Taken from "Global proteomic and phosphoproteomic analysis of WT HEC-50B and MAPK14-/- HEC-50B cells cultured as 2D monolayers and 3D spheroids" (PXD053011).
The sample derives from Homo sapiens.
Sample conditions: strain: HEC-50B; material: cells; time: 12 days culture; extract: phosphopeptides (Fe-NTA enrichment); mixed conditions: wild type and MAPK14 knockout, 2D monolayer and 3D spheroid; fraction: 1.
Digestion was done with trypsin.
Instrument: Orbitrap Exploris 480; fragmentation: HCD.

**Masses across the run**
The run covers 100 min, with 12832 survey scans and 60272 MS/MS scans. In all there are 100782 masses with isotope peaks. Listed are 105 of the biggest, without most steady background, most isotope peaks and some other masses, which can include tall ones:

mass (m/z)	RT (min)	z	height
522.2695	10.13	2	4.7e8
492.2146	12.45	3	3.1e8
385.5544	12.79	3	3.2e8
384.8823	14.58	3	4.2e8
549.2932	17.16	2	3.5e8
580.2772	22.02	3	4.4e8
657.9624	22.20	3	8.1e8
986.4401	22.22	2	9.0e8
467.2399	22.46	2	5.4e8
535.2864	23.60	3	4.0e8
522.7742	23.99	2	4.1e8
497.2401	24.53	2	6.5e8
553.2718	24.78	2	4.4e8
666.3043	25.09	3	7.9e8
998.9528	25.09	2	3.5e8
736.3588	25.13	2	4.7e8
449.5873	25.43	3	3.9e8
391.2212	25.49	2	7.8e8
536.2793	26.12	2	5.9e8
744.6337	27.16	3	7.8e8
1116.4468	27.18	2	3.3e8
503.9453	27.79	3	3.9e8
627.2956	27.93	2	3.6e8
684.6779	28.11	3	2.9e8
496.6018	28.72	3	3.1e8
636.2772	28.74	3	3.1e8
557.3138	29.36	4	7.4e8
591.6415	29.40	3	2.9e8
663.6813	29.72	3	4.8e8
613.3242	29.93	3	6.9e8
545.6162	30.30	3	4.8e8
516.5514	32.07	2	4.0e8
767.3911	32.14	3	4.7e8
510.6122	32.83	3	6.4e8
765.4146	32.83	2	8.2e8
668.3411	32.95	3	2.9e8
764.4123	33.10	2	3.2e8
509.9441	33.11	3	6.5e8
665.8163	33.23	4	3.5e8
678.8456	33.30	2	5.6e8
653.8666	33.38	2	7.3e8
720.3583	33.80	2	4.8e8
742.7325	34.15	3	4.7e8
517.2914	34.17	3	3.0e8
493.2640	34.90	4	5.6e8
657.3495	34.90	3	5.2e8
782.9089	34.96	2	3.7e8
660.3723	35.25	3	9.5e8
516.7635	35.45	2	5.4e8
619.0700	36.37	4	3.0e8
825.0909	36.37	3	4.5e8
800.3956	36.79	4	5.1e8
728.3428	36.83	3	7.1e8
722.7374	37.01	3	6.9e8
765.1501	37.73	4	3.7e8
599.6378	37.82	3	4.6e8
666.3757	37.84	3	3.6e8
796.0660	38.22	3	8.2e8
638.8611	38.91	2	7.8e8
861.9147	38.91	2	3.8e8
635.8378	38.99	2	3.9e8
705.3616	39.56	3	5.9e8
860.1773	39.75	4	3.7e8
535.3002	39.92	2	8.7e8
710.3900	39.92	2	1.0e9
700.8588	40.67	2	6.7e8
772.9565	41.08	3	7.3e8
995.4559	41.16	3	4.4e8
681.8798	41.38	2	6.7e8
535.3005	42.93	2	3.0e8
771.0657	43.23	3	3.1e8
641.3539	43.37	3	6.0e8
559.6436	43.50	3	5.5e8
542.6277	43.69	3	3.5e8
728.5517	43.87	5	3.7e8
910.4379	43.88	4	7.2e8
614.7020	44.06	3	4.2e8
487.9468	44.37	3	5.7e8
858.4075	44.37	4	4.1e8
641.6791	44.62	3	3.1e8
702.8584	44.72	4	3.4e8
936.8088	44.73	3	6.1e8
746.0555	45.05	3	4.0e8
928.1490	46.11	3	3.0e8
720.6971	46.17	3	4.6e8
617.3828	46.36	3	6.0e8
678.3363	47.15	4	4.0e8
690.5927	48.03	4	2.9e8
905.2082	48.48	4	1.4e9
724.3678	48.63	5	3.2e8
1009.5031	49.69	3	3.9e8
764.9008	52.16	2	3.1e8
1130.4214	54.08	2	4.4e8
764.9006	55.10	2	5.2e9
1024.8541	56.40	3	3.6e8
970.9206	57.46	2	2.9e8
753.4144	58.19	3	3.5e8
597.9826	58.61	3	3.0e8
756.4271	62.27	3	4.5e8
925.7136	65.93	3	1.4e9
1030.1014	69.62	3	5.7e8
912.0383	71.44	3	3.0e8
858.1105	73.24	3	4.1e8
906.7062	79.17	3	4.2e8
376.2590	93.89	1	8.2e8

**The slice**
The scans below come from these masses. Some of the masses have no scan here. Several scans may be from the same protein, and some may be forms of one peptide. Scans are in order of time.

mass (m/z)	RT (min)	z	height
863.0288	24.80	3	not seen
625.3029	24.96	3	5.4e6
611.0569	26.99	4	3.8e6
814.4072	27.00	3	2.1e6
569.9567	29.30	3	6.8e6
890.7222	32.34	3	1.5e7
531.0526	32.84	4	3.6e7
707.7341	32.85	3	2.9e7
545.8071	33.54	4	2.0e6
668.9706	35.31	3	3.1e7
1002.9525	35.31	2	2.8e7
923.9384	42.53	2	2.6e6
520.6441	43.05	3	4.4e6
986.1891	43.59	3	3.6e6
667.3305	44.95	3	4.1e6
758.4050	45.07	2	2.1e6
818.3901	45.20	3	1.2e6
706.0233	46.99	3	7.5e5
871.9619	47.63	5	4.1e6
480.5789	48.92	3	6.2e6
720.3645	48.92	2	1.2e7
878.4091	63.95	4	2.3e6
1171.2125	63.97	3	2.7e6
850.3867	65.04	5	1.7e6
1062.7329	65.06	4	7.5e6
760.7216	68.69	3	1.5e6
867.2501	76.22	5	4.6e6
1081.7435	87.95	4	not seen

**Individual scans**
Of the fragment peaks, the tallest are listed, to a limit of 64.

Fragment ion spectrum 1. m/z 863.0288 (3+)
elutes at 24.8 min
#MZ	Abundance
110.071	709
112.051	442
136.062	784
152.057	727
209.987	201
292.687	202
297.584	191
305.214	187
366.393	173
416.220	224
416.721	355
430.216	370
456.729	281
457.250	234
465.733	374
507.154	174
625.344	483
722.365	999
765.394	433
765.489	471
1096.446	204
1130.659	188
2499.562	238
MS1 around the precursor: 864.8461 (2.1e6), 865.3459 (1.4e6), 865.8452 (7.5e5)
Top candidate: [TMTpro]-TSGGDHAPDS[Phospho]PSGENS[Phospho]PAPQGR with an M+2 precursor (50%); alternatively [TMTpro]-TSGGDHAPDSPS[Phospho]GENS[Phospho]PAPQGR with an M+2 precursor (5%)
Source protein: Structure-specific endonuclease subunit MUS81 (MUS81, Q96NY9), if the peptide is right
Peak labels for the leading candidate: {"457.250": "y(4)", "625.344": "y(6)", "722.365": "b(5)", "430.216": "b(6)(2+)", "465.733": "b(7)(2+)", "456.729": "b(7)-H2O(2+)", "110.071": "immonium H", "305.214": "whole tag"}

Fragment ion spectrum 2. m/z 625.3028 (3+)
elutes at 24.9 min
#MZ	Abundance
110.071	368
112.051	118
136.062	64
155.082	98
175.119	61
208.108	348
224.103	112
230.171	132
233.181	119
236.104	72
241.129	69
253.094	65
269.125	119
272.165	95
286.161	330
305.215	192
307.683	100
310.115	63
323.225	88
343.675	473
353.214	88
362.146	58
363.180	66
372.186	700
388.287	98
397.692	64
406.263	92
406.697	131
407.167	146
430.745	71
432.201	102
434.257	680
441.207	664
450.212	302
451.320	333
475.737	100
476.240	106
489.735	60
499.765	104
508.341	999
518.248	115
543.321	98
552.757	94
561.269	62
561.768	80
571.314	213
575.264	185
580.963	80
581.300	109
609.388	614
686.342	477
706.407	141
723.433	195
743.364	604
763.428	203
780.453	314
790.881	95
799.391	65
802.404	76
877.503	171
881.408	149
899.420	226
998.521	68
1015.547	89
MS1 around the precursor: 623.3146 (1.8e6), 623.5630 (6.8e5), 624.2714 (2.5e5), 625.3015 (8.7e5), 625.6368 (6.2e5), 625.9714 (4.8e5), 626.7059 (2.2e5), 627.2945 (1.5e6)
Top candidate: [TMTpro]-EHDGS[Phospho]SPGNTGK[TMTpro] (70%); alternatively [TMTpro]-EHDGSS[Phospho]PGNTGK[TMTpro] (25%)
Source protein: Zinc finger and BTB domain-containing protein 38 (ZBTB38, Q8NAP3)
Peak labels for the leading candidate: {"451.320": "y(1)", "508.341": "y(2)", "609.388": "y(3)", "723.433": "y(4)", "780.453": "y(5)", "877.503": "y(6)", "434.257": "b(1)", "571.314": "b(2)", "286.161": "b(2)(2+)", "686.342": "b(3)", "343.675": "b(3)(2+)", "743.364": "b(4)", "372.186": "b(4)(2+)", "706.407": "y(4)-NH3", "353.214": "y(4)-H2O(2+)", "763.428": "y(5)-NH3", "430.745": "y(6)-NH3(2+)", "363.180": "b(4)-H2O(2+)", "406.697": "b(5)-H3PO4(2+)", "899.420": "b(6)-H3PO4", "450.212": "b(6)-H3PO4(2+)", "406.263": "a(1)", "543.321": "a(2)", "155.082": "int(PG)", "253.094": "int(HD)", "269.125": "int(PGN)", "310.115": "int(HDG)", "110.071": "immonium H", "305.215": "whole tag"}

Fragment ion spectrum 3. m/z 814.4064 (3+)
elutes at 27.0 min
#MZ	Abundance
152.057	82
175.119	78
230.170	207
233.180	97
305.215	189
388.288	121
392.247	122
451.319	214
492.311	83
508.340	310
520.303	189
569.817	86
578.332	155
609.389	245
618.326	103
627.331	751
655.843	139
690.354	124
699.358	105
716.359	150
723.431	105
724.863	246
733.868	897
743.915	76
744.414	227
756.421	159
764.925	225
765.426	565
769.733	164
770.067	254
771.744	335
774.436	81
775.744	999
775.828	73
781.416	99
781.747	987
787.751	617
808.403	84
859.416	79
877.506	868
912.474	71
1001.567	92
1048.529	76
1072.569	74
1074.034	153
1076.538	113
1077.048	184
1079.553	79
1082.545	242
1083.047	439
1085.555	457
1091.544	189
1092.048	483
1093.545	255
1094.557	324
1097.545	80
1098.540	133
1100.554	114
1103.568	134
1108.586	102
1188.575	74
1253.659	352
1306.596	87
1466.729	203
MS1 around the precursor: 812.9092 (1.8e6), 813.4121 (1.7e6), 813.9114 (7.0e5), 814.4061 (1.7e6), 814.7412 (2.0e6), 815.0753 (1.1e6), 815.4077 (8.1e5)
Top candidate: [TMTpro]-SQPVREHDGSS[Phospho]PGNTGK[TMTpro] (90%); alternatively [TMTpro]-SQPVREHDGS[Phospho]SPGNTGK[TMTpro] (10%)
Source protein: Zinc finger and BTB domain-containing protein 38 (ZBTB38, Q8NAP3)
Peak labels for the leading candidate: {"451.319": "y(1)", "508.340": "y(2)", "609.389": "y(3)", "723.431": "y(4)", "877.506": "y(6)", "392.247": "b(1)", "520.303": "b(2)", "1001.567": "b(6)", "569.817": "b(7)(2+)", "1253.659": "b(8)", "627.331": "b(8)(2+)", "655.843": "b(9)(2+)", "699.358": "b(10)(2+)", "912.474": "y(15)-H3PO4(2+)", "618.326": "b(8)-H2O(2+)", "690.354": "b(10)-H2O(2+)", "1466.729": "b(11)-H3PO4", "733.868": "b(11)-H3PO4(2+)", "492.311": "a(2)", "781.747": "precursor-H3PO4(3+)", "808.403": "precursor-H2O(3+)", "305.215": "whole tag"}

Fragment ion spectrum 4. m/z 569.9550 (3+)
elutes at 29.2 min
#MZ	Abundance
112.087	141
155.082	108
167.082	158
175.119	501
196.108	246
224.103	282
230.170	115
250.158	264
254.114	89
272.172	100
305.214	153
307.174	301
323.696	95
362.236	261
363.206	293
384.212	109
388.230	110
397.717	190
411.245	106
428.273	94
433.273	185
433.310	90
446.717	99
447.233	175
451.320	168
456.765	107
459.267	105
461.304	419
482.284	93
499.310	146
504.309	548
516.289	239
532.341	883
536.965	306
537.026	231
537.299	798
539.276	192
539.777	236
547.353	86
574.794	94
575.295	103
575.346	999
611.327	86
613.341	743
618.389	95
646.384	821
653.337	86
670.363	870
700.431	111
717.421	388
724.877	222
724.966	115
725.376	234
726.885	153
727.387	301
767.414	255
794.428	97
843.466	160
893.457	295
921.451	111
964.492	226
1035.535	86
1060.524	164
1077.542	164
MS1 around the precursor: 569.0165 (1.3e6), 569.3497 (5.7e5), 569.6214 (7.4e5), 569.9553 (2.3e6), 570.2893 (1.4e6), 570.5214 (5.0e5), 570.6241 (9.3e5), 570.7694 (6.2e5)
Top candidate: [TMTpro]-GAAAAAGS[Phospho]PGPGAAAAR (99%)
Source protein: Forkhead box protein D2 (FOXD2, O60548)
Peak labels: {"175.119": "y(1)", "388.230": "y(4)", "459.267": "y(5)", "516.289": "y(6)", "613.341": "y(7)", "307.174": "y(7)(2+)", "670.363": "y(8)", "767.414": "y(9)", "384.212": "y(9)(2+)", "362.236": "b(1)", "433.273": "b(2)", "504.309": "b(3)", "575.346": "b(4)", "646.384": "b(5)", "717.421": "b(6)", "653.337": "y(8)-NH3", "893.457": "y(11)-H3PO4", "447.233": "y(11)-H3PO4(2+)", "964.492": "y(12)-H3PO4", "1035.535": "y(13)-H3PO4", "843.466": "b(8)-H3PO4", "547.353": "a(4)", "618.389": "a(5)", "537.299": "precursor-H3PO4(3+)", "155.082": "int(PG)", "112.087": "immonium R-NH3", "305.214": "whole tag"}

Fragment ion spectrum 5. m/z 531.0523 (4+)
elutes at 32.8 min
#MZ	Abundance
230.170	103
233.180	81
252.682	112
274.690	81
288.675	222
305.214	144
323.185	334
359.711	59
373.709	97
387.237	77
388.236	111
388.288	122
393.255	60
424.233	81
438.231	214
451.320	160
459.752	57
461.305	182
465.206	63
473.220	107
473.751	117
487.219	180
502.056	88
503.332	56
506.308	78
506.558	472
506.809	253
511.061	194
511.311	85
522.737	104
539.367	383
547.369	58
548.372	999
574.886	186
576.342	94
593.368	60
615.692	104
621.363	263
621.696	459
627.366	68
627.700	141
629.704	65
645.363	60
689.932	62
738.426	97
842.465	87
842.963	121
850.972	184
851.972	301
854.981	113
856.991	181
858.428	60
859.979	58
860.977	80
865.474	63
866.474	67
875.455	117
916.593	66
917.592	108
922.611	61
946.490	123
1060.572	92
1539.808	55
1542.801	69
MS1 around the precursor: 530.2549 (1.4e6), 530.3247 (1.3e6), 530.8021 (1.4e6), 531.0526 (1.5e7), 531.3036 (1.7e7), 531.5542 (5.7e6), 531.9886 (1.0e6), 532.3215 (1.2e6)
Top candidate: [TMTpro]-RDS[Phospho]TEAPK[TMTpro]PK[TMTpro] (99%)
Source protein: Integrator complex subunit 1 (INTS1, Q8N201)
Peak labels: {"451.320": "y(1)", "548.372": "y(2)", "274.690": "y(2)(2+)", "539.367": "y(4)(2+)", "574.886": "y(5)(2+)", "689.932": "y(7)(2+)", "576.342": "b(2)", "288.675": "b(2)(2+)", "487.219": "b(5)(2+)", "522.737": "b(6)(2+)", "645.363": "b(3)-H3PO4", "323.185": "b(3)-H3PO4(2+)", "373.709": "b(4)-H3PO4(2+)", "875.455": "b(5)-H3PO4", "438.231": "b(5)-H3PO4(2+)", "946.490": "b(6)-H3PO4", "473.751": "b(6)-H3PO4(2+)", "738.426": "b(8)-H3PO4(2+)", "506.558": "precursor-H3PO4(4+)", "305.214": "whole tag", "506.809": "precursor-H3PO4(4+) isotope"}

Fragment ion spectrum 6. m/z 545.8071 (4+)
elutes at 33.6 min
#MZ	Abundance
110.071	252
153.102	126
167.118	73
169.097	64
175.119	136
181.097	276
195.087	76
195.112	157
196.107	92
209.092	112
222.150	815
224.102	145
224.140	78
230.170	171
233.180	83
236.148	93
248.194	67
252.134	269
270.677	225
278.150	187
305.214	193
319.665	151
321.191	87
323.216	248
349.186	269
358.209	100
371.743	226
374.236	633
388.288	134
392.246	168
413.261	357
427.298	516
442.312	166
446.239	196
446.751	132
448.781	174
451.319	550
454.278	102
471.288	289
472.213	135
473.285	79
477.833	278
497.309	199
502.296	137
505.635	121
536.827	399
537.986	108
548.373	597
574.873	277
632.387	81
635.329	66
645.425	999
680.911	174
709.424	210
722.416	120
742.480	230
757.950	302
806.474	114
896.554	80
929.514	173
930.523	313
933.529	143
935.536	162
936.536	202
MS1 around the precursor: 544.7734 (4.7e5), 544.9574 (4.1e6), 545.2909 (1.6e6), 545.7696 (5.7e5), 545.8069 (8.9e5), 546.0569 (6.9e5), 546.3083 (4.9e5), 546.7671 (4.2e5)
Top candidate: [TMTpro]-S[Phospho]PPPGPDGHAK[TMTpro]K[TMTpro] (99%)
Source protein: tRNA (guanine-N(7)-)-methyltransferase non-catalytic subunit WDR4 (WDR4, P57081)
Peak labels: {"451.319": "y(1)", "442.312": "y(2)(2+)", "477.833": "y(3)(2+)", "574.873": "y(5)(2+)", "632.387": "y(6)(2+)", "680.911": "y(7)(2+)", "454.278": "y(7)(3+)", "709.424": "y(8)(2+)", "473.285": "y(8)(3+)", "757.950": "y(9)(2+)", "505.635": "y(9)(3+)", "806.474": "y(10)(2+)", "537.986": "y(10)(3+)", "472.213": "b(1)", "471.288": "b(2)-H3PO4", "722.416": "b(5)-H3PO4", "252.134": "int(PPG)", "349.186": "int(PPPG)", "446.239": "int(PPPGP)", "110.071": "immonium H", "305.214": "whole tag"}

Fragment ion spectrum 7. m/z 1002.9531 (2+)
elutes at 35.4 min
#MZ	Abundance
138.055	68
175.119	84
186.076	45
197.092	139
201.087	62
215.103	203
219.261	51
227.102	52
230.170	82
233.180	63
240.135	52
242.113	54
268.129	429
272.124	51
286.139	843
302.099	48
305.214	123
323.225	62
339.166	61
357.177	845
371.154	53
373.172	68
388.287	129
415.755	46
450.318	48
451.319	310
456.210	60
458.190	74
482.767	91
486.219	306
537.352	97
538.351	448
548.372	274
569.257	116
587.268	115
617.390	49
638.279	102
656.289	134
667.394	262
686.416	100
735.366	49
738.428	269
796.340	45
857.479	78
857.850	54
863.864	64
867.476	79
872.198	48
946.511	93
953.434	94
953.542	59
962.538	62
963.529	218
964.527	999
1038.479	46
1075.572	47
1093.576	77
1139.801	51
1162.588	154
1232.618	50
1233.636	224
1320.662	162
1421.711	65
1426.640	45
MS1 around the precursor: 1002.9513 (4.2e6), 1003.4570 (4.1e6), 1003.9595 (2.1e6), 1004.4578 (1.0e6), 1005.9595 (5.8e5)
Top candidate: [Acetyl]-ATAAETSAS[Phospho]EPEAESK[TMTpro] (98%)
Source protein: Spliceosome associated factor 3, U4/U6 recycling protein (SART3, Q15020)
Peak labels: {"451.319": "y(1)", "538.351": "y(2)", "667.394": "y(3)", "738.428": "y(4)", "867.476": "y(5)", "964.527": "y(6)", "1093.576": "y(7)", "215.103": "b(2)", "286.139": "b(3)", "357.177": "b(4)", "486.219": "b(5)", "587.268": "b(6)", "946.511": "y(6)-H2O", "1162.588": "y(8)-H3PO4", "1233.636": "y(9)-H3PO4", "1320.662": "y(10)-H3PO4", "1421.711": "y(11)-H3PO4", "197.092": "b(2)-H2O", "268.129": "b(3)-H2O", "339.166": "b(4)-H2O", "569.257": "b(6)-H2O", "656.289": "b(7)-H2O", "201.087": "int(AE)", "227.102": "int(EP)", "272.124": "int(AAE)", "373.172": "int(TAAE)", "305.214": "whole tag"}

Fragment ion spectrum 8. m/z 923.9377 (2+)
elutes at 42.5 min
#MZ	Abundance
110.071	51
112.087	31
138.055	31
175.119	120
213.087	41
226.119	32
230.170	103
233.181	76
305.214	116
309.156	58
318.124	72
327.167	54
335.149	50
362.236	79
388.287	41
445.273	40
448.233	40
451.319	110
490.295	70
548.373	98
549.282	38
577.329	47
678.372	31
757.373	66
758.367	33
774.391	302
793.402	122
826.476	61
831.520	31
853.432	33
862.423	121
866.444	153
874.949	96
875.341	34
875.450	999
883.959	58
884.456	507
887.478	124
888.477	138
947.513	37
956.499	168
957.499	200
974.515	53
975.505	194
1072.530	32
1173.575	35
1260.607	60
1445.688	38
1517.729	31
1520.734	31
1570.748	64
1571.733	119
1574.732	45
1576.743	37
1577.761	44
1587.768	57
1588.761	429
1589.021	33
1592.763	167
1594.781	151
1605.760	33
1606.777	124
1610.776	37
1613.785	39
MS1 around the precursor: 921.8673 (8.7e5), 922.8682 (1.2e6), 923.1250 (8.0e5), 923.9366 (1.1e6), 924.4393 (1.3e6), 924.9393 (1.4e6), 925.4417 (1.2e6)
Top candidate: [TMTpro]-GQSTDS[Phospho]LPQTIC[Carbamidomethyl]R (99%)
Source protein: FERM domain-containing protein 6 (FRMD6, Q96NE9)
Peak labels: {"175.119": "y(1)", "335.149": "y(2)", "448.233": "y(3)", "549.282": "y(4)", "774.391": "y(6)", "887.478": "y(7)", "362.236": "b(1)", "490.295": "b(2)", "577.329": "b(3)", "678.372": "b(4)", "793.402": "b(5)", "318.124": "y(2)-NH3", "757.373": "y(6)-NH3", "956.499": "y(8)-H3PO4", "862.423": "b(6)-H3PO4", "975.505": "b(7)-H3PO4", "874.949": "precursor-H3PO4(2+)", "309.156": "int(PQT-H2O)", "327.167": "int(PQT)", "112.087": "immonium R-NH3", "305.214": "whole tag", "888.477": "y(7) isotope", "957.499": "y(8)-H3PO4 isotope"}

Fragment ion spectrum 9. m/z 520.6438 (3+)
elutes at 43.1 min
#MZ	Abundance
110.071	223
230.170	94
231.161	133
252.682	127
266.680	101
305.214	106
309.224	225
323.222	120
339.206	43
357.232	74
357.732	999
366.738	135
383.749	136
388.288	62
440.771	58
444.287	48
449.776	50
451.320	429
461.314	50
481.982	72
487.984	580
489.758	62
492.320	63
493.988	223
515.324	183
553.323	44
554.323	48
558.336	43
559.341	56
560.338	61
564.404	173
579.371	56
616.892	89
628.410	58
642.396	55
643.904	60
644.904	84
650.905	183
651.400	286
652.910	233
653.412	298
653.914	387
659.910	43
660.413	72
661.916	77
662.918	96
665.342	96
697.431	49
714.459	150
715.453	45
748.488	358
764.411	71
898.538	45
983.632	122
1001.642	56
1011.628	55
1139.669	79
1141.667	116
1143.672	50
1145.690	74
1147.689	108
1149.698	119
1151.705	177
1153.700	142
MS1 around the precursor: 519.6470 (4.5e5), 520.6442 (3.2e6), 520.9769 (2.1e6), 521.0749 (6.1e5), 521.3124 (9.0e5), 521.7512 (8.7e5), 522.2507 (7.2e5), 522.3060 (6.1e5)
Top candidate: [TMTpro]-RAIS[Phospho]PSIK[TMTpro] (99%)
Source protein: Integrator complex subunit 1 (INTS1, Q8N201)
Peak labels: {"451.320": "y(1)", "564.404": "y(2)", "748.488": "y(4)", "461.314": "b(1)", "231.161": "b(1)(2+)", "266.680": "b(2)(2+)", "323.222": "b(3)(2+)", "515.324": "b(2)-NH3", "628.410": "b(3)-NH3", "714.459": "b(4)-H3PO4", "357.732": "b(4)-H3PO4(2+)", "898.538": "b(6)-H3PO4", "449.776": "b(6)-H3PO4(2+)", "489.758": "b(6)-H2O(2+)", "1011.628": "b(7)-H3PO4", "487.984": "precursor-H3PO4(3+)", "305.214": "whole tag"}

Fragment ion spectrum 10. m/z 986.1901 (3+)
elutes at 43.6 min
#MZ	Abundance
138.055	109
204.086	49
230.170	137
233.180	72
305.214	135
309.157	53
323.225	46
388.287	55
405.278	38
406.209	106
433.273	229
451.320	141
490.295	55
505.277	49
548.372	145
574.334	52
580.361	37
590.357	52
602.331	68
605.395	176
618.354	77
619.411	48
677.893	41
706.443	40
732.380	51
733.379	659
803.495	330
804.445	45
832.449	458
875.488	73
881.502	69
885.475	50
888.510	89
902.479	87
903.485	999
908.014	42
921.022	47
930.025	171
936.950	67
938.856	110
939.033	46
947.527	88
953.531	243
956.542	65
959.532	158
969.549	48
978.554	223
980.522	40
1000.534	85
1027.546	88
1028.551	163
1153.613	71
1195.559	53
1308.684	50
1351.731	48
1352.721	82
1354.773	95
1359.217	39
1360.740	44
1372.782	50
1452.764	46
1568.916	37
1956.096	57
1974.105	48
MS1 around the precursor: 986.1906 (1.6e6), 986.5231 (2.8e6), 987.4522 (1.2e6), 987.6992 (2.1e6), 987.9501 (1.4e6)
Top candidate: [TMTpro]-QGQDVAPPPNPVPQRTS[Phospho]PTGPK[TMTpro] (90%); alternatively [TMTpro]-QGQDVAPPPNPVPQRT[Phospho]SPTGPK[TMTpro] (10%)
Source protein: Isoform 2 of Microtubule-associated protein RP/EB family member 3 (MAPRE3, Q9UPY8-2)
Peak labels for the leading candidate: {"451.320": "y(1)", "548.372": "y(2)", "605.395": "y(3)", "706.443": "y(4)", "803.495": "y(5)", "1452.764": "y(10)", "1027.546": "y(16)(2+)", "433.273": "b(1)", "490.295": "b(2)", "618.354": "b(3)", "733.379": "b(4)", "832.449": "b(5)", "903.485": "b(6)", "1000.534": "b(7)", "1308.684": "b(10)", "1354.773": "y(10)-H3PO4", "677.893": "y(10)-H3PO4(2+)", "881.502": "y(14)-H3PO4(2+)", "930.025": "y(15)-H3PO4(2+)", "1956.096": "y(16)-H3PO4", "978.554": "y(16)-H3PO4(2+)", "885.475": "b(6)-H2O", "1028.551": "b(17)-H3PO4(2+)", "405.278": "a(1)", "590.357": "a(3)", "875.488": "a(6)", "953.531": "precursor-H3PO4(3+)", "980.522": "precursor-NH3(3+)", "309.157": "int(PPN)", "406.209": "int(PPPN)", "505.277": "int(PPNPV)", "602.331": "int(PPPNPV)", "305.214": "whole tag"}

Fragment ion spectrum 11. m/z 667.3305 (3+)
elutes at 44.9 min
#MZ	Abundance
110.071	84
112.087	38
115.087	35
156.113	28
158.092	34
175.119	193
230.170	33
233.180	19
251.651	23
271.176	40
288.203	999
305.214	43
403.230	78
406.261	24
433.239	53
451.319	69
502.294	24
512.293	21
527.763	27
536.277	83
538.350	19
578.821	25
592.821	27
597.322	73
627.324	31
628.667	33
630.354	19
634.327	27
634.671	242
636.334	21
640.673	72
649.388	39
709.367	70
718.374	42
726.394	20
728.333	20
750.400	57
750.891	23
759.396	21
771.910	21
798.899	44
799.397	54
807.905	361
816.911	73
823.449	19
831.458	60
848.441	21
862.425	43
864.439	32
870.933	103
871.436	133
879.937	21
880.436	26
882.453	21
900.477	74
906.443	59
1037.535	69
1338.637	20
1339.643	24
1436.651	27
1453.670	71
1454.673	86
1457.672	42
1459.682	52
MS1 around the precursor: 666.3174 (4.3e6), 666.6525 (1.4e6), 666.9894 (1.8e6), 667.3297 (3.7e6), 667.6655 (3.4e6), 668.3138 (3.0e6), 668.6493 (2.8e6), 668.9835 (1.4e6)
Top candidate: [TMTpro]-TSTDRHS[Phospho]LSLDDIR (99%)
Source protein: FERM domain-containing protein 6 (FRMD6, Q96NE9)
Peak labels: {"175.119": "y(1)", "288.203": "y(2)", "403.230": "y(3)", "718.374": "y(6)", "831.458": "y(7)", "406.261": "b(1)", "709.367": "b(4)", "433.239": "b(5)(2+)", "158.092": "y(1)-NH3", "271.176": "y(2)-NH3", "900.477": "y(8)-H3PO4", "1037.535": "y(9)-H3PO4", "597.322": "y(10)-H3PO4(2+)", "848.441": "b(5)-NH3", "536.277": "b(7)-H3PO4(2+)", "592.821": "b(8)-H3PO4(2+)", "636.334": "b(9)-H3PO4(2+)", "807.905": "b(12)-H3PO4(2+)", "634.671": "precursor-H3PO4(3+)", "110.071": "immonium H", "112.087": "immonium R-NH3", "305.214": "whole tag"}

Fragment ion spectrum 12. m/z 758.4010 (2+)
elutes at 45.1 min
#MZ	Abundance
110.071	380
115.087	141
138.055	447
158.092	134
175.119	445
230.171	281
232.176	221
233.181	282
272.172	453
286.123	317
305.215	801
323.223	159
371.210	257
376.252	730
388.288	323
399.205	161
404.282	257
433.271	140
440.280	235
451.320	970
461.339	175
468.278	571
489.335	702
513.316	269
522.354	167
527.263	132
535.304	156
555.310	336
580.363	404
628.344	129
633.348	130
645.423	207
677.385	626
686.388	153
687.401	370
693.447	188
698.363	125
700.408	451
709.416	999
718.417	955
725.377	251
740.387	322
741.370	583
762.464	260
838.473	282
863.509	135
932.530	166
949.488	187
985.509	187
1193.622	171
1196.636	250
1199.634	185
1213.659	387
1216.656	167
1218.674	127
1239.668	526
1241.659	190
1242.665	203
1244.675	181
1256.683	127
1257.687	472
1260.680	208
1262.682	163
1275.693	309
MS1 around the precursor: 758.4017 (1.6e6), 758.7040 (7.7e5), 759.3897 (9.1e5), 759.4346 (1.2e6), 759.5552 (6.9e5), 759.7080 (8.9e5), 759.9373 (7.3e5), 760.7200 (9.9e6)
Top candidate: [TMTpro]-YSTS[Phospho]LEK[TMTpro] (85%); alternatively [TMTpro]-YST[Phospho]SLEK[TMTpro] (15%)
Source protein: Spliceosome associated factor 3, U4/U6 recycling protein (SART3, Q15020)
Peak labels for the leading candidate: {"451.320": "y(1)", "580.363": "y(2)", "693.447": "y(3)", "468.278": "b(1)", "555.310": "b(2)", "762.464": "y(4)-H3PO4", "863.509": "y(5)-H3PO4", "725.377": "b(4)-H3PO4", "440.280": "a(1)", "709.416": "precursor-H3PO4(2+)", "305.215": "whole tag"}

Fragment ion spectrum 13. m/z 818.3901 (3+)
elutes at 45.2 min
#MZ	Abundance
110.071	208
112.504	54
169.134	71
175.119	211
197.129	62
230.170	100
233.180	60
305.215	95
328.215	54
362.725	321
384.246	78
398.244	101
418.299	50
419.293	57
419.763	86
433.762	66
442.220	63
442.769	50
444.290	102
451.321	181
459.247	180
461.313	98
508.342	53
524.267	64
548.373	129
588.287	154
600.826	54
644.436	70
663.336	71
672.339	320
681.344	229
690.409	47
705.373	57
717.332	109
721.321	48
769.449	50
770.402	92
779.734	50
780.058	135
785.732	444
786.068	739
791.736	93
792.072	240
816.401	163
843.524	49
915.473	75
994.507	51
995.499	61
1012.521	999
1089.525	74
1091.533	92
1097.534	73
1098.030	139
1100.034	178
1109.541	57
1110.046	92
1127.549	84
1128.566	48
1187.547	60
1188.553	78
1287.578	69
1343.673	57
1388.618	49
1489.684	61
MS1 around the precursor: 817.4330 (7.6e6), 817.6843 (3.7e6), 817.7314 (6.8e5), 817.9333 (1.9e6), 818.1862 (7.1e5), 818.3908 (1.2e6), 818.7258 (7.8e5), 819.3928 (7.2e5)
Top candidate: [TMTpro]-RPPS[Phospho]AATTC[Carbamidomethyl]DPVVEEHFR (99%)
Source protein: Transcription cofactor vestigial-like protein 4 (VGLL4, Q14135)
Peak labels: {"175.119": "y(1)", "459.247": "y(3)", "588.287": "y(4)", "717.332": "y(5)", "816.401": "y(6)", "915.473": "y(7)", "1012.521": "y(8)", "1127.549": "y(9)", "1287.578": "y(10)", "1388.618": "y(11)", "1489.684": "y(12)", "461.313": "b(1)", "328.215": "b(3)(2+)", "721.321": "b(10)(2+)", "442.220": "y(3)-NH3", "994.507": "y(8)-H2O", "995.499": "y(8)-NH3", "1109.541": "y(9)-H2O", "362.725": "b(4)-H3PO4(2+)", "398.244": "b(5)-H3PO4(2+)", "433.762": "b(6)-H3PO4(2+)", "524.267": "b(7)-H2O(2+)", "1343.673": "b(10)-H3PO4", "672.339": "b(10)-H3PO4(2+)", "770.402": "b(12)-H3PO4(2+)", "785.732": "precursor-H3PO4(3+)", "169.134": "int(PV-CO)", "197.129": "int(PV)", "110.071": "immonium H", "305.215": "whole tag", "786.068": "precursor-H3PO4(3+) isotope"}

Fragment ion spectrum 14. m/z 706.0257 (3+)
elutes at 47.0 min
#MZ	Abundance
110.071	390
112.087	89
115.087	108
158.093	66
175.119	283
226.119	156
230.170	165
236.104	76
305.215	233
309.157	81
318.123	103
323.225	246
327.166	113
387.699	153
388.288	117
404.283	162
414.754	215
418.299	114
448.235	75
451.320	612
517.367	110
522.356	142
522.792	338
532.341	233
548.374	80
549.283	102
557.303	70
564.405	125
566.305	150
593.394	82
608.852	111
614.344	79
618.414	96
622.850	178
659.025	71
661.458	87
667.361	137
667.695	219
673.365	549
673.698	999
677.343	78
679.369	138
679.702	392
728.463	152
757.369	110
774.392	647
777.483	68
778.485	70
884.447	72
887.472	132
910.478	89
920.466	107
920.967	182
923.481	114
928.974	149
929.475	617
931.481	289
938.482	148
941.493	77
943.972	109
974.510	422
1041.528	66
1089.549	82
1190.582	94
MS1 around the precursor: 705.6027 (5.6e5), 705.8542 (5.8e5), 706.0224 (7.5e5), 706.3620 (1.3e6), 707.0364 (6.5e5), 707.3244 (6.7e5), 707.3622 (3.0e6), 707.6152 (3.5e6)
Relative to scan 8, the neutral mass is about 269.19 Da heavier. Shared peaks include that scan's y(1), y(3), y(4), y(6) and y(7).
Top candidate: [TMTpro]-LRGQS[Phospho]TDSLPQTIC[Carbamidomethyl]R (99%)
Source protein: FERM domain-containing protein 6 (FRMD6, Q96NE9)
Peak labels: {"175.119": "y(1)", "448.235": "y(3)", "549.283": "y(4)", "677.343": "y(5)", "774.392": "y(6)", "387.699": "y(6)(2+)", "887.472": "y(7)", "974.510": "y(8)", "1190.582": "y(10)", "418.299": "b(1)", "158.093": "y(1)-NH3", "318.123": "y(2)-NH3", "757.369": "y(6)-NH3", "414.754": "b(5)-H3PO4(2+)", "522.792": "b(7)-H3PO4(2+)", "566.305": "b(8)-H3PO4(2+)", "622.850": "b(9)-H3PO4(2+)", "673.365": "precursor-H3PO4(3+)", "309.157": "int(PQT-H2O)", "327.166": "int(PQT)", "112.087": "immonium R-NH3", "305.215": "whole tag", "673.698": "precursor-H3PO4(3+) isotope"}

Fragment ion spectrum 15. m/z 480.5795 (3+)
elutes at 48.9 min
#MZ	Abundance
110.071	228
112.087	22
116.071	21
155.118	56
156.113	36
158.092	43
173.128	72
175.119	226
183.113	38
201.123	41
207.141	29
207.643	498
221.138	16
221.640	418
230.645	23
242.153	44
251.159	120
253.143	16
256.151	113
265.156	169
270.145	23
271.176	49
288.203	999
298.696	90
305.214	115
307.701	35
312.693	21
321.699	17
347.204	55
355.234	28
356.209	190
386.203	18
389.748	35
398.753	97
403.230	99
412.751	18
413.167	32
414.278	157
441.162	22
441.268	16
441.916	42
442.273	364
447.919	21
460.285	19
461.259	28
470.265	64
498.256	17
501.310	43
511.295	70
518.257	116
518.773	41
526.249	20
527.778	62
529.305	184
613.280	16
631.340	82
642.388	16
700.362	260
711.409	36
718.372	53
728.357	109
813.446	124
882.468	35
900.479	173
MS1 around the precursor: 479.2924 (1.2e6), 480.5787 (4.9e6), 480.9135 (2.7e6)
Relative to scan 11, this peptide measures about 560.25 Da lighter. Recurring here: that scan's y(1), y(2) and y(3).
Top candidate: [TMTpro]-HSLS[Phospho]LDDIR (99%)
Source protein: FERM domain-containing protein 6 (FRMD6, Q96NE9)
Peak labels: {"175.119": "y(1)", "288.203": "y(2)", "403.230": "y(3)", "518.257": "y(4)", "631.340": "y(5)", "442.273": "b(1)", "221.640": "b(1)(2+)", "529.305": "b(2)", "265.156": "b(2)(2+)", "642.388": "b(3)", "321.699": "b(3)(2+)", "158.092": "y(1)-NH3", "271.176": "y(2)-NH3", "386.203": "y(3)-NH3", "700.362": "y(6)-H3PO4", "813.446": "y(7)-H3PO4", "900.479": "y(8)-H3PO4", "511.295": "b(2)-H2O", "256.151": "b(2)-H2O(2+)", "312.693": "b(3)-H2O(2+)", "711.409": "b(4)-H3PO4", "356.209": "b(4)-H3PO4(2+)", "412.751": "b(5)-H3PO4(2+)", "470.265": "b(6)-H3PO4(2+)", "527.778": "b(7)-H3PO4(2+)", "414.278": "a(1)", "501.310": "a(2)", "447.919": "precursor-H3PO4(3+)", "173.128": "int(SL-CO)", "183.113": "int(SL-H2O)", "201.123": "int(SL)", "110.071": "immonium H", "112.087": "immonium R-NH3", "305.214": "whole tag"}

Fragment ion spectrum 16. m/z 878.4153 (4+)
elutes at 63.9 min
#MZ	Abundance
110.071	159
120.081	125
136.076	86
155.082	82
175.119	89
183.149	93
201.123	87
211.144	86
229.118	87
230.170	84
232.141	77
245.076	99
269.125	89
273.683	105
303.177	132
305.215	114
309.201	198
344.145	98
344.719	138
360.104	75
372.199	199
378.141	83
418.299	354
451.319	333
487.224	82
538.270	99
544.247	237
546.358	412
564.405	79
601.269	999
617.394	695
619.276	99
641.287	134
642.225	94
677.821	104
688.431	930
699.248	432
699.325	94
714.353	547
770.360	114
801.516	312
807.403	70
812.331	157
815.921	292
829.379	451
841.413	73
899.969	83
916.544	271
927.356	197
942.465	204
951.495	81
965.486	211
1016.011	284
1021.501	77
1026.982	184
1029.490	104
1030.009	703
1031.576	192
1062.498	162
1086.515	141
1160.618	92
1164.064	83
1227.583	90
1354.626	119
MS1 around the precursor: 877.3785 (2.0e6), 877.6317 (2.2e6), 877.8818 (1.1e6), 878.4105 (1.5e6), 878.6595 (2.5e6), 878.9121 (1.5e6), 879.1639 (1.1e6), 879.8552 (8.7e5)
Top candidate: [TMTpro]-LQAALDDEEAGGRPAMEPGNGSLDLGGDS[Phospho]AGR (90%)
Source protein: Heterogeneous nuclear ribonucleoprotein U (HNRNPU, Q00839)
Peak labels: {"175.119": "y(1)", "232.141": "y(2)", "303.177": "y(3)", "642.225": "y(6)", "699.248": "y(7)", "812.331": "y(8)", "927.356": "y(9)", "418.299": "b(1)", "546.358": "b(2)", "617.394": "b(3)", "688.431": "b(4)", "801.516": "b(5)", "916.544": "b(6)", "1031.576": "b(7)", "1160.618": "b(8)", "815.921": "b(13)(2+)", "899.969": "b(15)(2+)", "965.486": "b(16)(2+)", "1030.009": "b(17)(2+)", "1164.064": "b(20)(2+)", "372.199": "y(4)-H3PO4", "487.224": "y(5)-H3PO4", "544.247": "y(6)-H3PO4", "601.269": "y(7)-H3PO4", "714.353": "y(8)-H3PO4", "829.379": "y(9)-H3PO4", "942.465": "y(10)-H3PO4", "1029.490": "y(11)-H3PO4", "1086.515": "y(12)-H3PO4", "1354.626": "y(15)-H3PO4", "677.821": "y(15)-H3PO4(2+)", "1026.982": "y(22)-H3PO4(2+)", "1062.498": "y(23)-H3PO4(2+)", "807.403": "b(13)-NH3(2+)", "1021.501": "b(17)-NH3(2+)", "1227.583": "b(22)-NH3(2+)", "155.082": "int(PG)", "201.123": "int(SL)", "229.118": "int(LD)", "245.076": "int(DE)", "269.125": "int(PGN)", "344.145": "int(LDD)", "360.104": "int(DDE)", "305.215": "whole tag"}

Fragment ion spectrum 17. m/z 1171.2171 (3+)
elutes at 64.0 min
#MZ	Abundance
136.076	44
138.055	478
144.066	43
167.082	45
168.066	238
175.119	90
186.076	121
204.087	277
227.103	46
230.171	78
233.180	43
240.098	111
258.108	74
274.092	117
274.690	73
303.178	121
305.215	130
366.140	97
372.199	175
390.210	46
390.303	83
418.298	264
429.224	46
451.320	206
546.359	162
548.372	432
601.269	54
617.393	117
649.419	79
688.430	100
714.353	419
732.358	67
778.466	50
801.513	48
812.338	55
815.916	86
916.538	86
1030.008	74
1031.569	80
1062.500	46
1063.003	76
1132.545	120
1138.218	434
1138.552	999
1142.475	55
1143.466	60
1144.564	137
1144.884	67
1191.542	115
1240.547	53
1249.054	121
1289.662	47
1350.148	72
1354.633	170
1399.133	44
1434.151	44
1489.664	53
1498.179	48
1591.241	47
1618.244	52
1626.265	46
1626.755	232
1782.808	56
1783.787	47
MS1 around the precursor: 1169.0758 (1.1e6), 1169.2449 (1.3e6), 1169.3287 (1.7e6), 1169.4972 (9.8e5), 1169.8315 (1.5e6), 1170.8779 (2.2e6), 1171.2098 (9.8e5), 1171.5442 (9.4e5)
Top candidate: [TMTpro]-LQAALDDEEAGGRPAMEPGNGSLDLGGDS[Phospho]AGR with an M+1 precursor (99%)
Source protein: Heterogeneous nuclear ribonucleoprotein U (HNRNPU, Q00839)
Peak labels: {"175.119": "y(1)", "303.178": "y(3)", "812.338": "y(8)", "418.298": "b(1)", "546.359": "b(2)", "617.393": "b(3)", "688.430": "b(4)", "801.513": "b(5)", "916.538": "b(6)", "1031.569": "b(7)", "1289.662": "b(9)", "815.916": "b(13)(2+)", "1030.008": "b(17)(2+)", "1350.148": "b(24)(2+)", "372.199": "y(4)-H3PO4", "601.269": "y(7)-H3PO4", "714.353": "y(8)-H3PO4", "1354.633": "y(15)-H3PO4", "1782.808": "y(19)-H3PO4", "1062.500": "y(23)-H3PO4(2+)", "1191.542": "y(25)-H3PO4(2+)", "1249.054": "y(26)-H3PO4(2+)", "1434.151": "y(30)-H3PO4(2+)", "1498.179": "y(31)-H3PO4(2+)", "1591.241": "b(30)-H3PO4(2+)", "390.303": "a(1)", "1138.218": "precursor-H3PO4(3+)", "240.098": "int(EAG-H2O)", "258.108": "int(EAG)", "305.215": "whole tag", "1063.003": "y(23)-H3PO4(2+) isotope", "1138.552": "precursor-H3PO4(3+) isotope"}

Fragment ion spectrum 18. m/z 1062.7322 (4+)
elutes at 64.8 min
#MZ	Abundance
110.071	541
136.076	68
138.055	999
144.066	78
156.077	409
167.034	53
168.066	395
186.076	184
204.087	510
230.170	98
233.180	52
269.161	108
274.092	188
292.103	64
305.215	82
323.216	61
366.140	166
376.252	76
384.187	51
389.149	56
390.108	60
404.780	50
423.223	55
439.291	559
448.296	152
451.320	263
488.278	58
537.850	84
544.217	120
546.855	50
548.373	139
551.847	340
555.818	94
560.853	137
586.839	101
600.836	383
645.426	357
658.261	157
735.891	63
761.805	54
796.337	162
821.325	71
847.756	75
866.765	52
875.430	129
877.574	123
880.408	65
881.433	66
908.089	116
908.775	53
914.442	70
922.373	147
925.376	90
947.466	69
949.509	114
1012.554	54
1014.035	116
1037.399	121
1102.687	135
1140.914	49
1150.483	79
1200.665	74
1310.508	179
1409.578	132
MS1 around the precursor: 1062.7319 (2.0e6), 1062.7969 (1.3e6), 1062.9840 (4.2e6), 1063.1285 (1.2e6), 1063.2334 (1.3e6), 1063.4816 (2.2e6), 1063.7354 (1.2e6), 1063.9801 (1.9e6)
Top candidate: [TMTpro]-AK[TMTpro]S[Phospho]PQPPVEEEDEHFDDTVVC[Carbamidomethyl]LDTYNC[Carbamidomethyl]DLH (99%)
Source protein: Heterogeneous nuclear ribonucleoprotein U (HNRNPU, Q00839)
Peak labels: {"156.077": "y(1)", "269.161": "y(2)", "384.187": "y(3)", "544.217": "y(4)", "658.261": "y(5)", "821.325": "y(6)", "922.373": "y(7)", "1037.399": "y(8)", "1150.483": "y(9)", "1310.508": "y(10)", "1409.578": "y(11)", "376.252": "b(1)", "404.780": "b(2)(2+)", "488.278": "b(3)(2+)", "1200.665": "b(5)", "600.836": "b(5)(2+)", "880.408": "b(17)(3+)", "877.574": "b(3)-H3PO4", "439.291": "b(3)-H3PO4(2+)", "1102.687": "b(5)-H3PO4", "551.847": "b(5)-H3PO4(2+)", "949.509": "b(12)-H3PO4(2+)", "1014.035": "b(13)-H3PO4(2+)", "389.149": "int(C[Carbamidomethyl]LD)", "390.108": "int(NC[Carbamidomethyl]D)", "423.223": "int(PPVE)", "110.071": "immonium H", "136.076": "immonium Y", "305.215": "whole tag"}

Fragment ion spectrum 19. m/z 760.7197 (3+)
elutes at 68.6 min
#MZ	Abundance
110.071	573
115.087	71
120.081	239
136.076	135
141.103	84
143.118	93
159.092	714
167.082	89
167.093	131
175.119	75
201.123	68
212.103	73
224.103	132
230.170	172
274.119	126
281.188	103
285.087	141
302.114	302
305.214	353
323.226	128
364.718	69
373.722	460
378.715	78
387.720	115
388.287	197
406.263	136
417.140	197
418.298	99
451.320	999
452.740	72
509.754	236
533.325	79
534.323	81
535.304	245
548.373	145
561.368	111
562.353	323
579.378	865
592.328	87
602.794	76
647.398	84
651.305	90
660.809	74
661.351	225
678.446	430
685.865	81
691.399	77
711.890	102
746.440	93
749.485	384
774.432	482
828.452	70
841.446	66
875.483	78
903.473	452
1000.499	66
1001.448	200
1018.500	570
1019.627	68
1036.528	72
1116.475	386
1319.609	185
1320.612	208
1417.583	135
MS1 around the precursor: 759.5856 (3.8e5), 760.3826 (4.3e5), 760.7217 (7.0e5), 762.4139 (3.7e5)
Top candidate: [TMTpro]-TEGS[Phospho]LEDWDIAVQK[TMTpro] with an M+1 precursor (99%)
Source protein: Spliceosome associated factor 3, U4/U6 recycling protein (SART3, Q15020)
Peak labels: {"451.320": "y(1)", "579.378": "y(2)", "678.446": "y(3)", "749.485": "y(4)", "406.263": "b(1)", "535.304": "b(2)", "592.328": "b(3)", "1001.448": "b(6)", "1116.475": "b(7)", "1417.583": "b(9)", "561.368": "y(2)-H2O", "562.353": "y(2)-NH3", "661.351": "b(4)-H3PO4", "774.432": "b(5)-H3PO4", "903.473": "b(6)-H3PO4", "1018.500": "b(7)-H3PO4", "1319.609": "b(9)-H3PO4", "274.119": "int(DW-CO)", "302.114": "int(DW)", "417.140": "int(DWD)", "159.092": "immonium W", "305.214": "whole tag", "1320.612": "b(9)-H3PO4 isotope"}

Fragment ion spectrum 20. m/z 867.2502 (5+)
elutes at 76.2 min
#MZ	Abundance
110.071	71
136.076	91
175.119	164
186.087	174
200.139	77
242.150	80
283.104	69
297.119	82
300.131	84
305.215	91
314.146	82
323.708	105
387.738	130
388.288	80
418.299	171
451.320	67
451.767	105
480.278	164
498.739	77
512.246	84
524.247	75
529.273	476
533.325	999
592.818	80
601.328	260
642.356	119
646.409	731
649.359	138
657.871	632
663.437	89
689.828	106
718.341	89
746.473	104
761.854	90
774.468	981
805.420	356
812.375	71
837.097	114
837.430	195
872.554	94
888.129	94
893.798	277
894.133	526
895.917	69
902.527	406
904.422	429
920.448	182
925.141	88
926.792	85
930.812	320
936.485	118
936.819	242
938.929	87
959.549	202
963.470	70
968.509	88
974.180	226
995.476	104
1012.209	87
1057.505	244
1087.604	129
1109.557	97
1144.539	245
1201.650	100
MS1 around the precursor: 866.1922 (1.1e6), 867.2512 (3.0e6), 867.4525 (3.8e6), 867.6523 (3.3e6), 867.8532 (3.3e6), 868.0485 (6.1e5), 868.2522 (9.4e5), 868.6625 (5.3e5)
Top candidate: [TMTpro]-LDLQQGQNLLQGLSK[TMTpro]LS[Phospho]PSTSGPHSHDYLPQER (95%)
Source protein: Helicase MOV-10 (MOV10, Q9HCE1)
Peak labels: {"175.119": "y(1)", "529.273": "y(4)", "642.356": "y(5)", "805.420": "y(6)", "920.448": "y(7)", "1057.505": "y(8)", "1144.539": "y(9)", "689.828": "y(11)(2+)", "718.341": "y(12)(2+)", "761.854": "y(13)(2+)", "812.375": "y(14)(2+)", "904.422": "y(16)(2+)", "418.299": "b(1)", "533.325": "b(2)", "646.409": "b(3)", "774.468": "b(4)", "902.527": "b(5)", "959.549": "b(6)", "1087.604": "b(7)", "1201.650": "b(8)", "512.246": "y(4)-NH3", "895.917": "y(16)-NH3(2+)", "938.929": "y(17)-H3PO4(2+)", "995.476": "y(18)-H3PO4(2+)", "746.473": "a(4)", "186.087": "int(QG)", "242.150": "int(LQ)", "300.131": "int(GQN)", "314.146": "int(QQG)", "110.071": "immonium H", "136.076": "immonium Y", "305.215": "whole tag"}

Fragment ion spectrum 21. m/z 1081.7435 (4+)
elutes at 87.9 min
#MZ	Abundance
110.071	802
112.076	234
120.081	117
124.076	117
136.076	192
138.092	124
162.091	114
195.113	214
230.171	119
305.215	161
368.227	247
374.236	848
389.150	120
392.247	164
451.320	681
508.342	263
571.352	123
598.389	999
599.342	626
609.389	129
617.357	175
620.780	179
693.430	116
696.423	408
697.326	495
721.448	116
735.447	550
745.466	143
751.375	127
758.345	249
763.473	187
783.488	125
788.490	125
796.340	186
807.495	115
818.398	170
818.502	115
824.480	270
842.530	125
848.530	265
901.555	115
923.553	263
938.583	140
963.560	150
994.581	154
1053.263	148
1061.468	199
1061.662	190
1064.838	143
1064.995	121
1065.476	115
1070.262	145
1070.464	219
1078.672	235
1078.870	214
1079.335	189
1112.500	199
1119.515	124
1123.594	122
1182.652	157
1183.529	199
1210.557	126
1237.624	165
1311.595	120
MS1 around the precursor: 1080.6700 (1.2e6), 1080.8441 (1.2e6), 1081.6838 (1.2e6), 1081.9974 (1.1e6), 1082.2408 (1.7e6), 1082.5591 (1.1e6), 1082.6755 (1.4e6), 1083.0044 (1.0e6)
Top candidate: [TMTpro]-S[Phospho]PQPPVEEEDEHFDDTVVC[Carbamidomethyl]LDTYNC[Carbamidomethyl]DLHFK[TMTpro] (90%)
Source protein: Heterogeneous nuclear ribonucleoprotein U (HNRNPU, Q00839)
Peak labels: {"451.320": "y(1)", "598.389": "y(2)", "735.447": "y(3)", "368.227": "y(3)(2+)", "848.530": "y(4)", "963.560": "y(5)", "1123.594": "y(6)", "1237.624": "y(7)", "751.375": "y(9)(2+)", "697.326": "b(3)", "599.342": "b(3)-H3PO4", "1119.515": "b(17)-H3PO4(2+)", "389.150": "int(C[Carbamidomethyl]LD)", "110.071": "immonium H", "120.081": "immonium F", "136.076": "immonium Y", "305.215": "whole tag"}

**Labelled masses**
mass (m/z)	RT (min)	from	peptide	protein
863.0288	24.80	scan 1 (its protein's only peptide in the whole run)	[TMTpro]-TSGGDHAPDS[Phospho]PSGENS[Phospho]PAPQGR with an M+2 precursor (only a guess)	MUS81, if the peptide is right (rests on one peptide)
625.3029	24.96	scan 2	[TMTpro]-EHDGS[Phospho]SPGNTGK[TMTpro] (site uncertain)	ZBTB38
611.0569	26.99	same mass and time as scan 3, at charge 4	[TMTpro]-SQPVREHDGSS[Phospho]PGNTGK[TMTpro] (site uncertain)	ZBTB38
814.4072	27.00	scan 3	[TMTpro]-SQPVREHDGSS[Phospho]PGNTGK[TMTpro] (site uncertain)	ZBTB38
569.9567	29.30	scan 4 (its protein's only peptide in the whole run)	[TMTpro]-GAAAAAGS[Phospho]PGPGAAAAR	FOXD2 (rests on one peptide)
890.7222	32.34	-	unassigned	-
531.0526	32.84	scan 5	[TMTpro]-RDS[Phospho]TEAPK[TMTpro]PK[TMTpro]	INTS1
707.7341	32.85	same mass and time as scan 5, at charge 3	[TMTpro]-RDS[Phospho]TEAPK[TMTpro]PK[TMTpro]	INTS1
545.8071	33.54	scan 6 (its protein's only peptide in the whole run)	[TMTpro]-S[Phospho]PPPGPDGHAK[TMTpro]K[TMTpro]	WDR4 (rests on one peptide)
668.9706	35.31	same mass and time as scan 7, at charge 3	[Acetyl]-ATAAETSAS[Phospho]EPEAESK[TMTpro]	SART3
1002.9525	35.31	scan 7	[Acetyl]-ATAAETSAS[Phospho]EPEAESK[TMTpro]	SART3
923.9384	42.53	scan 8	[TMTpro]-GQSTDS[Phospho]LPQTIC[Carbamidomethyl]R	FRMD6
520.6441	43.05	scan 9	[TMTpro]-RAIS[Phospho]PSIK[TMTpro]	INTS1
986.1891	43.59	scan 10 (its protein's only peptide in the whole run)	[TMTpro]-QGQDVAPPPNPVPQRTS[Phospho]PTGPK[TMTpro] (site uncertain)	MAPRE3 (rests on one peptide)
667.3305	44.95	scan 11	[TMTpro]-TSTDRHS[Phospho]LSLDDIR	FRMD6
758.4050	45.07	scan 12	[TMTpro]-YSTS[Phospho]LEK[TMTpro] (site uncertain)	SART3
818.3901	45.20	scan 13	[TMTpro]-RPPS[Phospho]AATTC[Carbamidomethyl]DPVVEEHFR	VGLL4
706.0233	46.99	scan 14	[TMTpro]-LRGQS[Phospho]TDSLPQTIC[Carbamidomethyl]R	FRMD6
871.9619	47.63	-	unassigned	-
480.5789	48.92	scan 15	[TMTpro]-HSLS[Phospho]LDDIR	FRMD6
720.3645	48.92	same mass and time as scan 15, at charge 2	[TMTpro]-HSLS[Phospho]LDDIR	FRMD6
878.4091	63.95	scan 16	[TMTpro]-LQAALDDEEAGGRPAMEPGNGSLDLGGDS[Phospho]AGR	HNRNPU
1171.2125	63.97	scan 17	[TMTpro]-LQAALDDEEAGGRPAMEPGNGSLDLGGDS[Phospho]AGR with an M+1 precursor	HNRNPU
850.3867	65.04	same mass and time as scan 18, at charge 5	[TMTpro]-AK[TMTpro]S[Phospho]PQPPVEEEDEHFDDTVVC[Carbamidomethyl]LDTYNC[Carbamidomethyl]DLH	HNRNPU
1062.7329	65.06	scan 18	[TMTpro]-AK[TMTpro]S[Phospho]PQPPVEEEDEHFDDTVVC[Carbamidomethyl]LDTYNC[Carbamidomethyl]DLH	HNRNPU
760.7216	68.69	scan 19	[TMTpro]-TEGS[Phospho]LEDWDIAVQK[TMTpro] with an M+1 precursor	SART3
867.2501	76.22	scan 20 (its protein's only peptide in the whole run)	[TMTpro]-LDLQQGQNLLQGLSK[TMTpro]LS[Phospho]PSTSGPHSHDYLPQER	MOV10 (rests on one peptide)
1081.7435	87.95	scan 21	[TMTpro]-S[Phospho]PQPPVEEEDEHFDDTVVC[Carbamidomethyl]LDTYNC[Carbamidomethyl]DLHFK[TMTpro]	HNRNPU

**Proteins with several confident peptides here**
- Scans 2 and 3: 2 peptides of Zinc finger and BTB domain-containing protein 38 (ZBTB38, Q8NAP3). These scans cover residues 234-250 of its 1195 residues.
- Scans 5 and 9: 2 peptides of Integrator complex subunit 1 (INTS1, Q8N201). These scans cover residues 101-108 and 1316-1325 of its 2190 residues.
- Scans 7, 12 and 19: 3 peptides of Spliceosome associated factor 3, U4/U6 recycling protein (SART3, Q15020). These scans cover residues 2-17, 555-568 and 794-800 of its 963 residues.
- Scans 8, 11, 14 and 15: 4 peptides of FERM domain-containing protein 6 (FRMD6, Q96NE9). These scans cover residues 518-532 and 536-549 of its 622 residues.
- Scans 16, 17, 18 and 21: 3 peptides of Heterogeneous nuclear ribonucleoprotein U (HNRNPU, Q00839). These scans cover residues 38-69 and 269-300 of its 825 residues.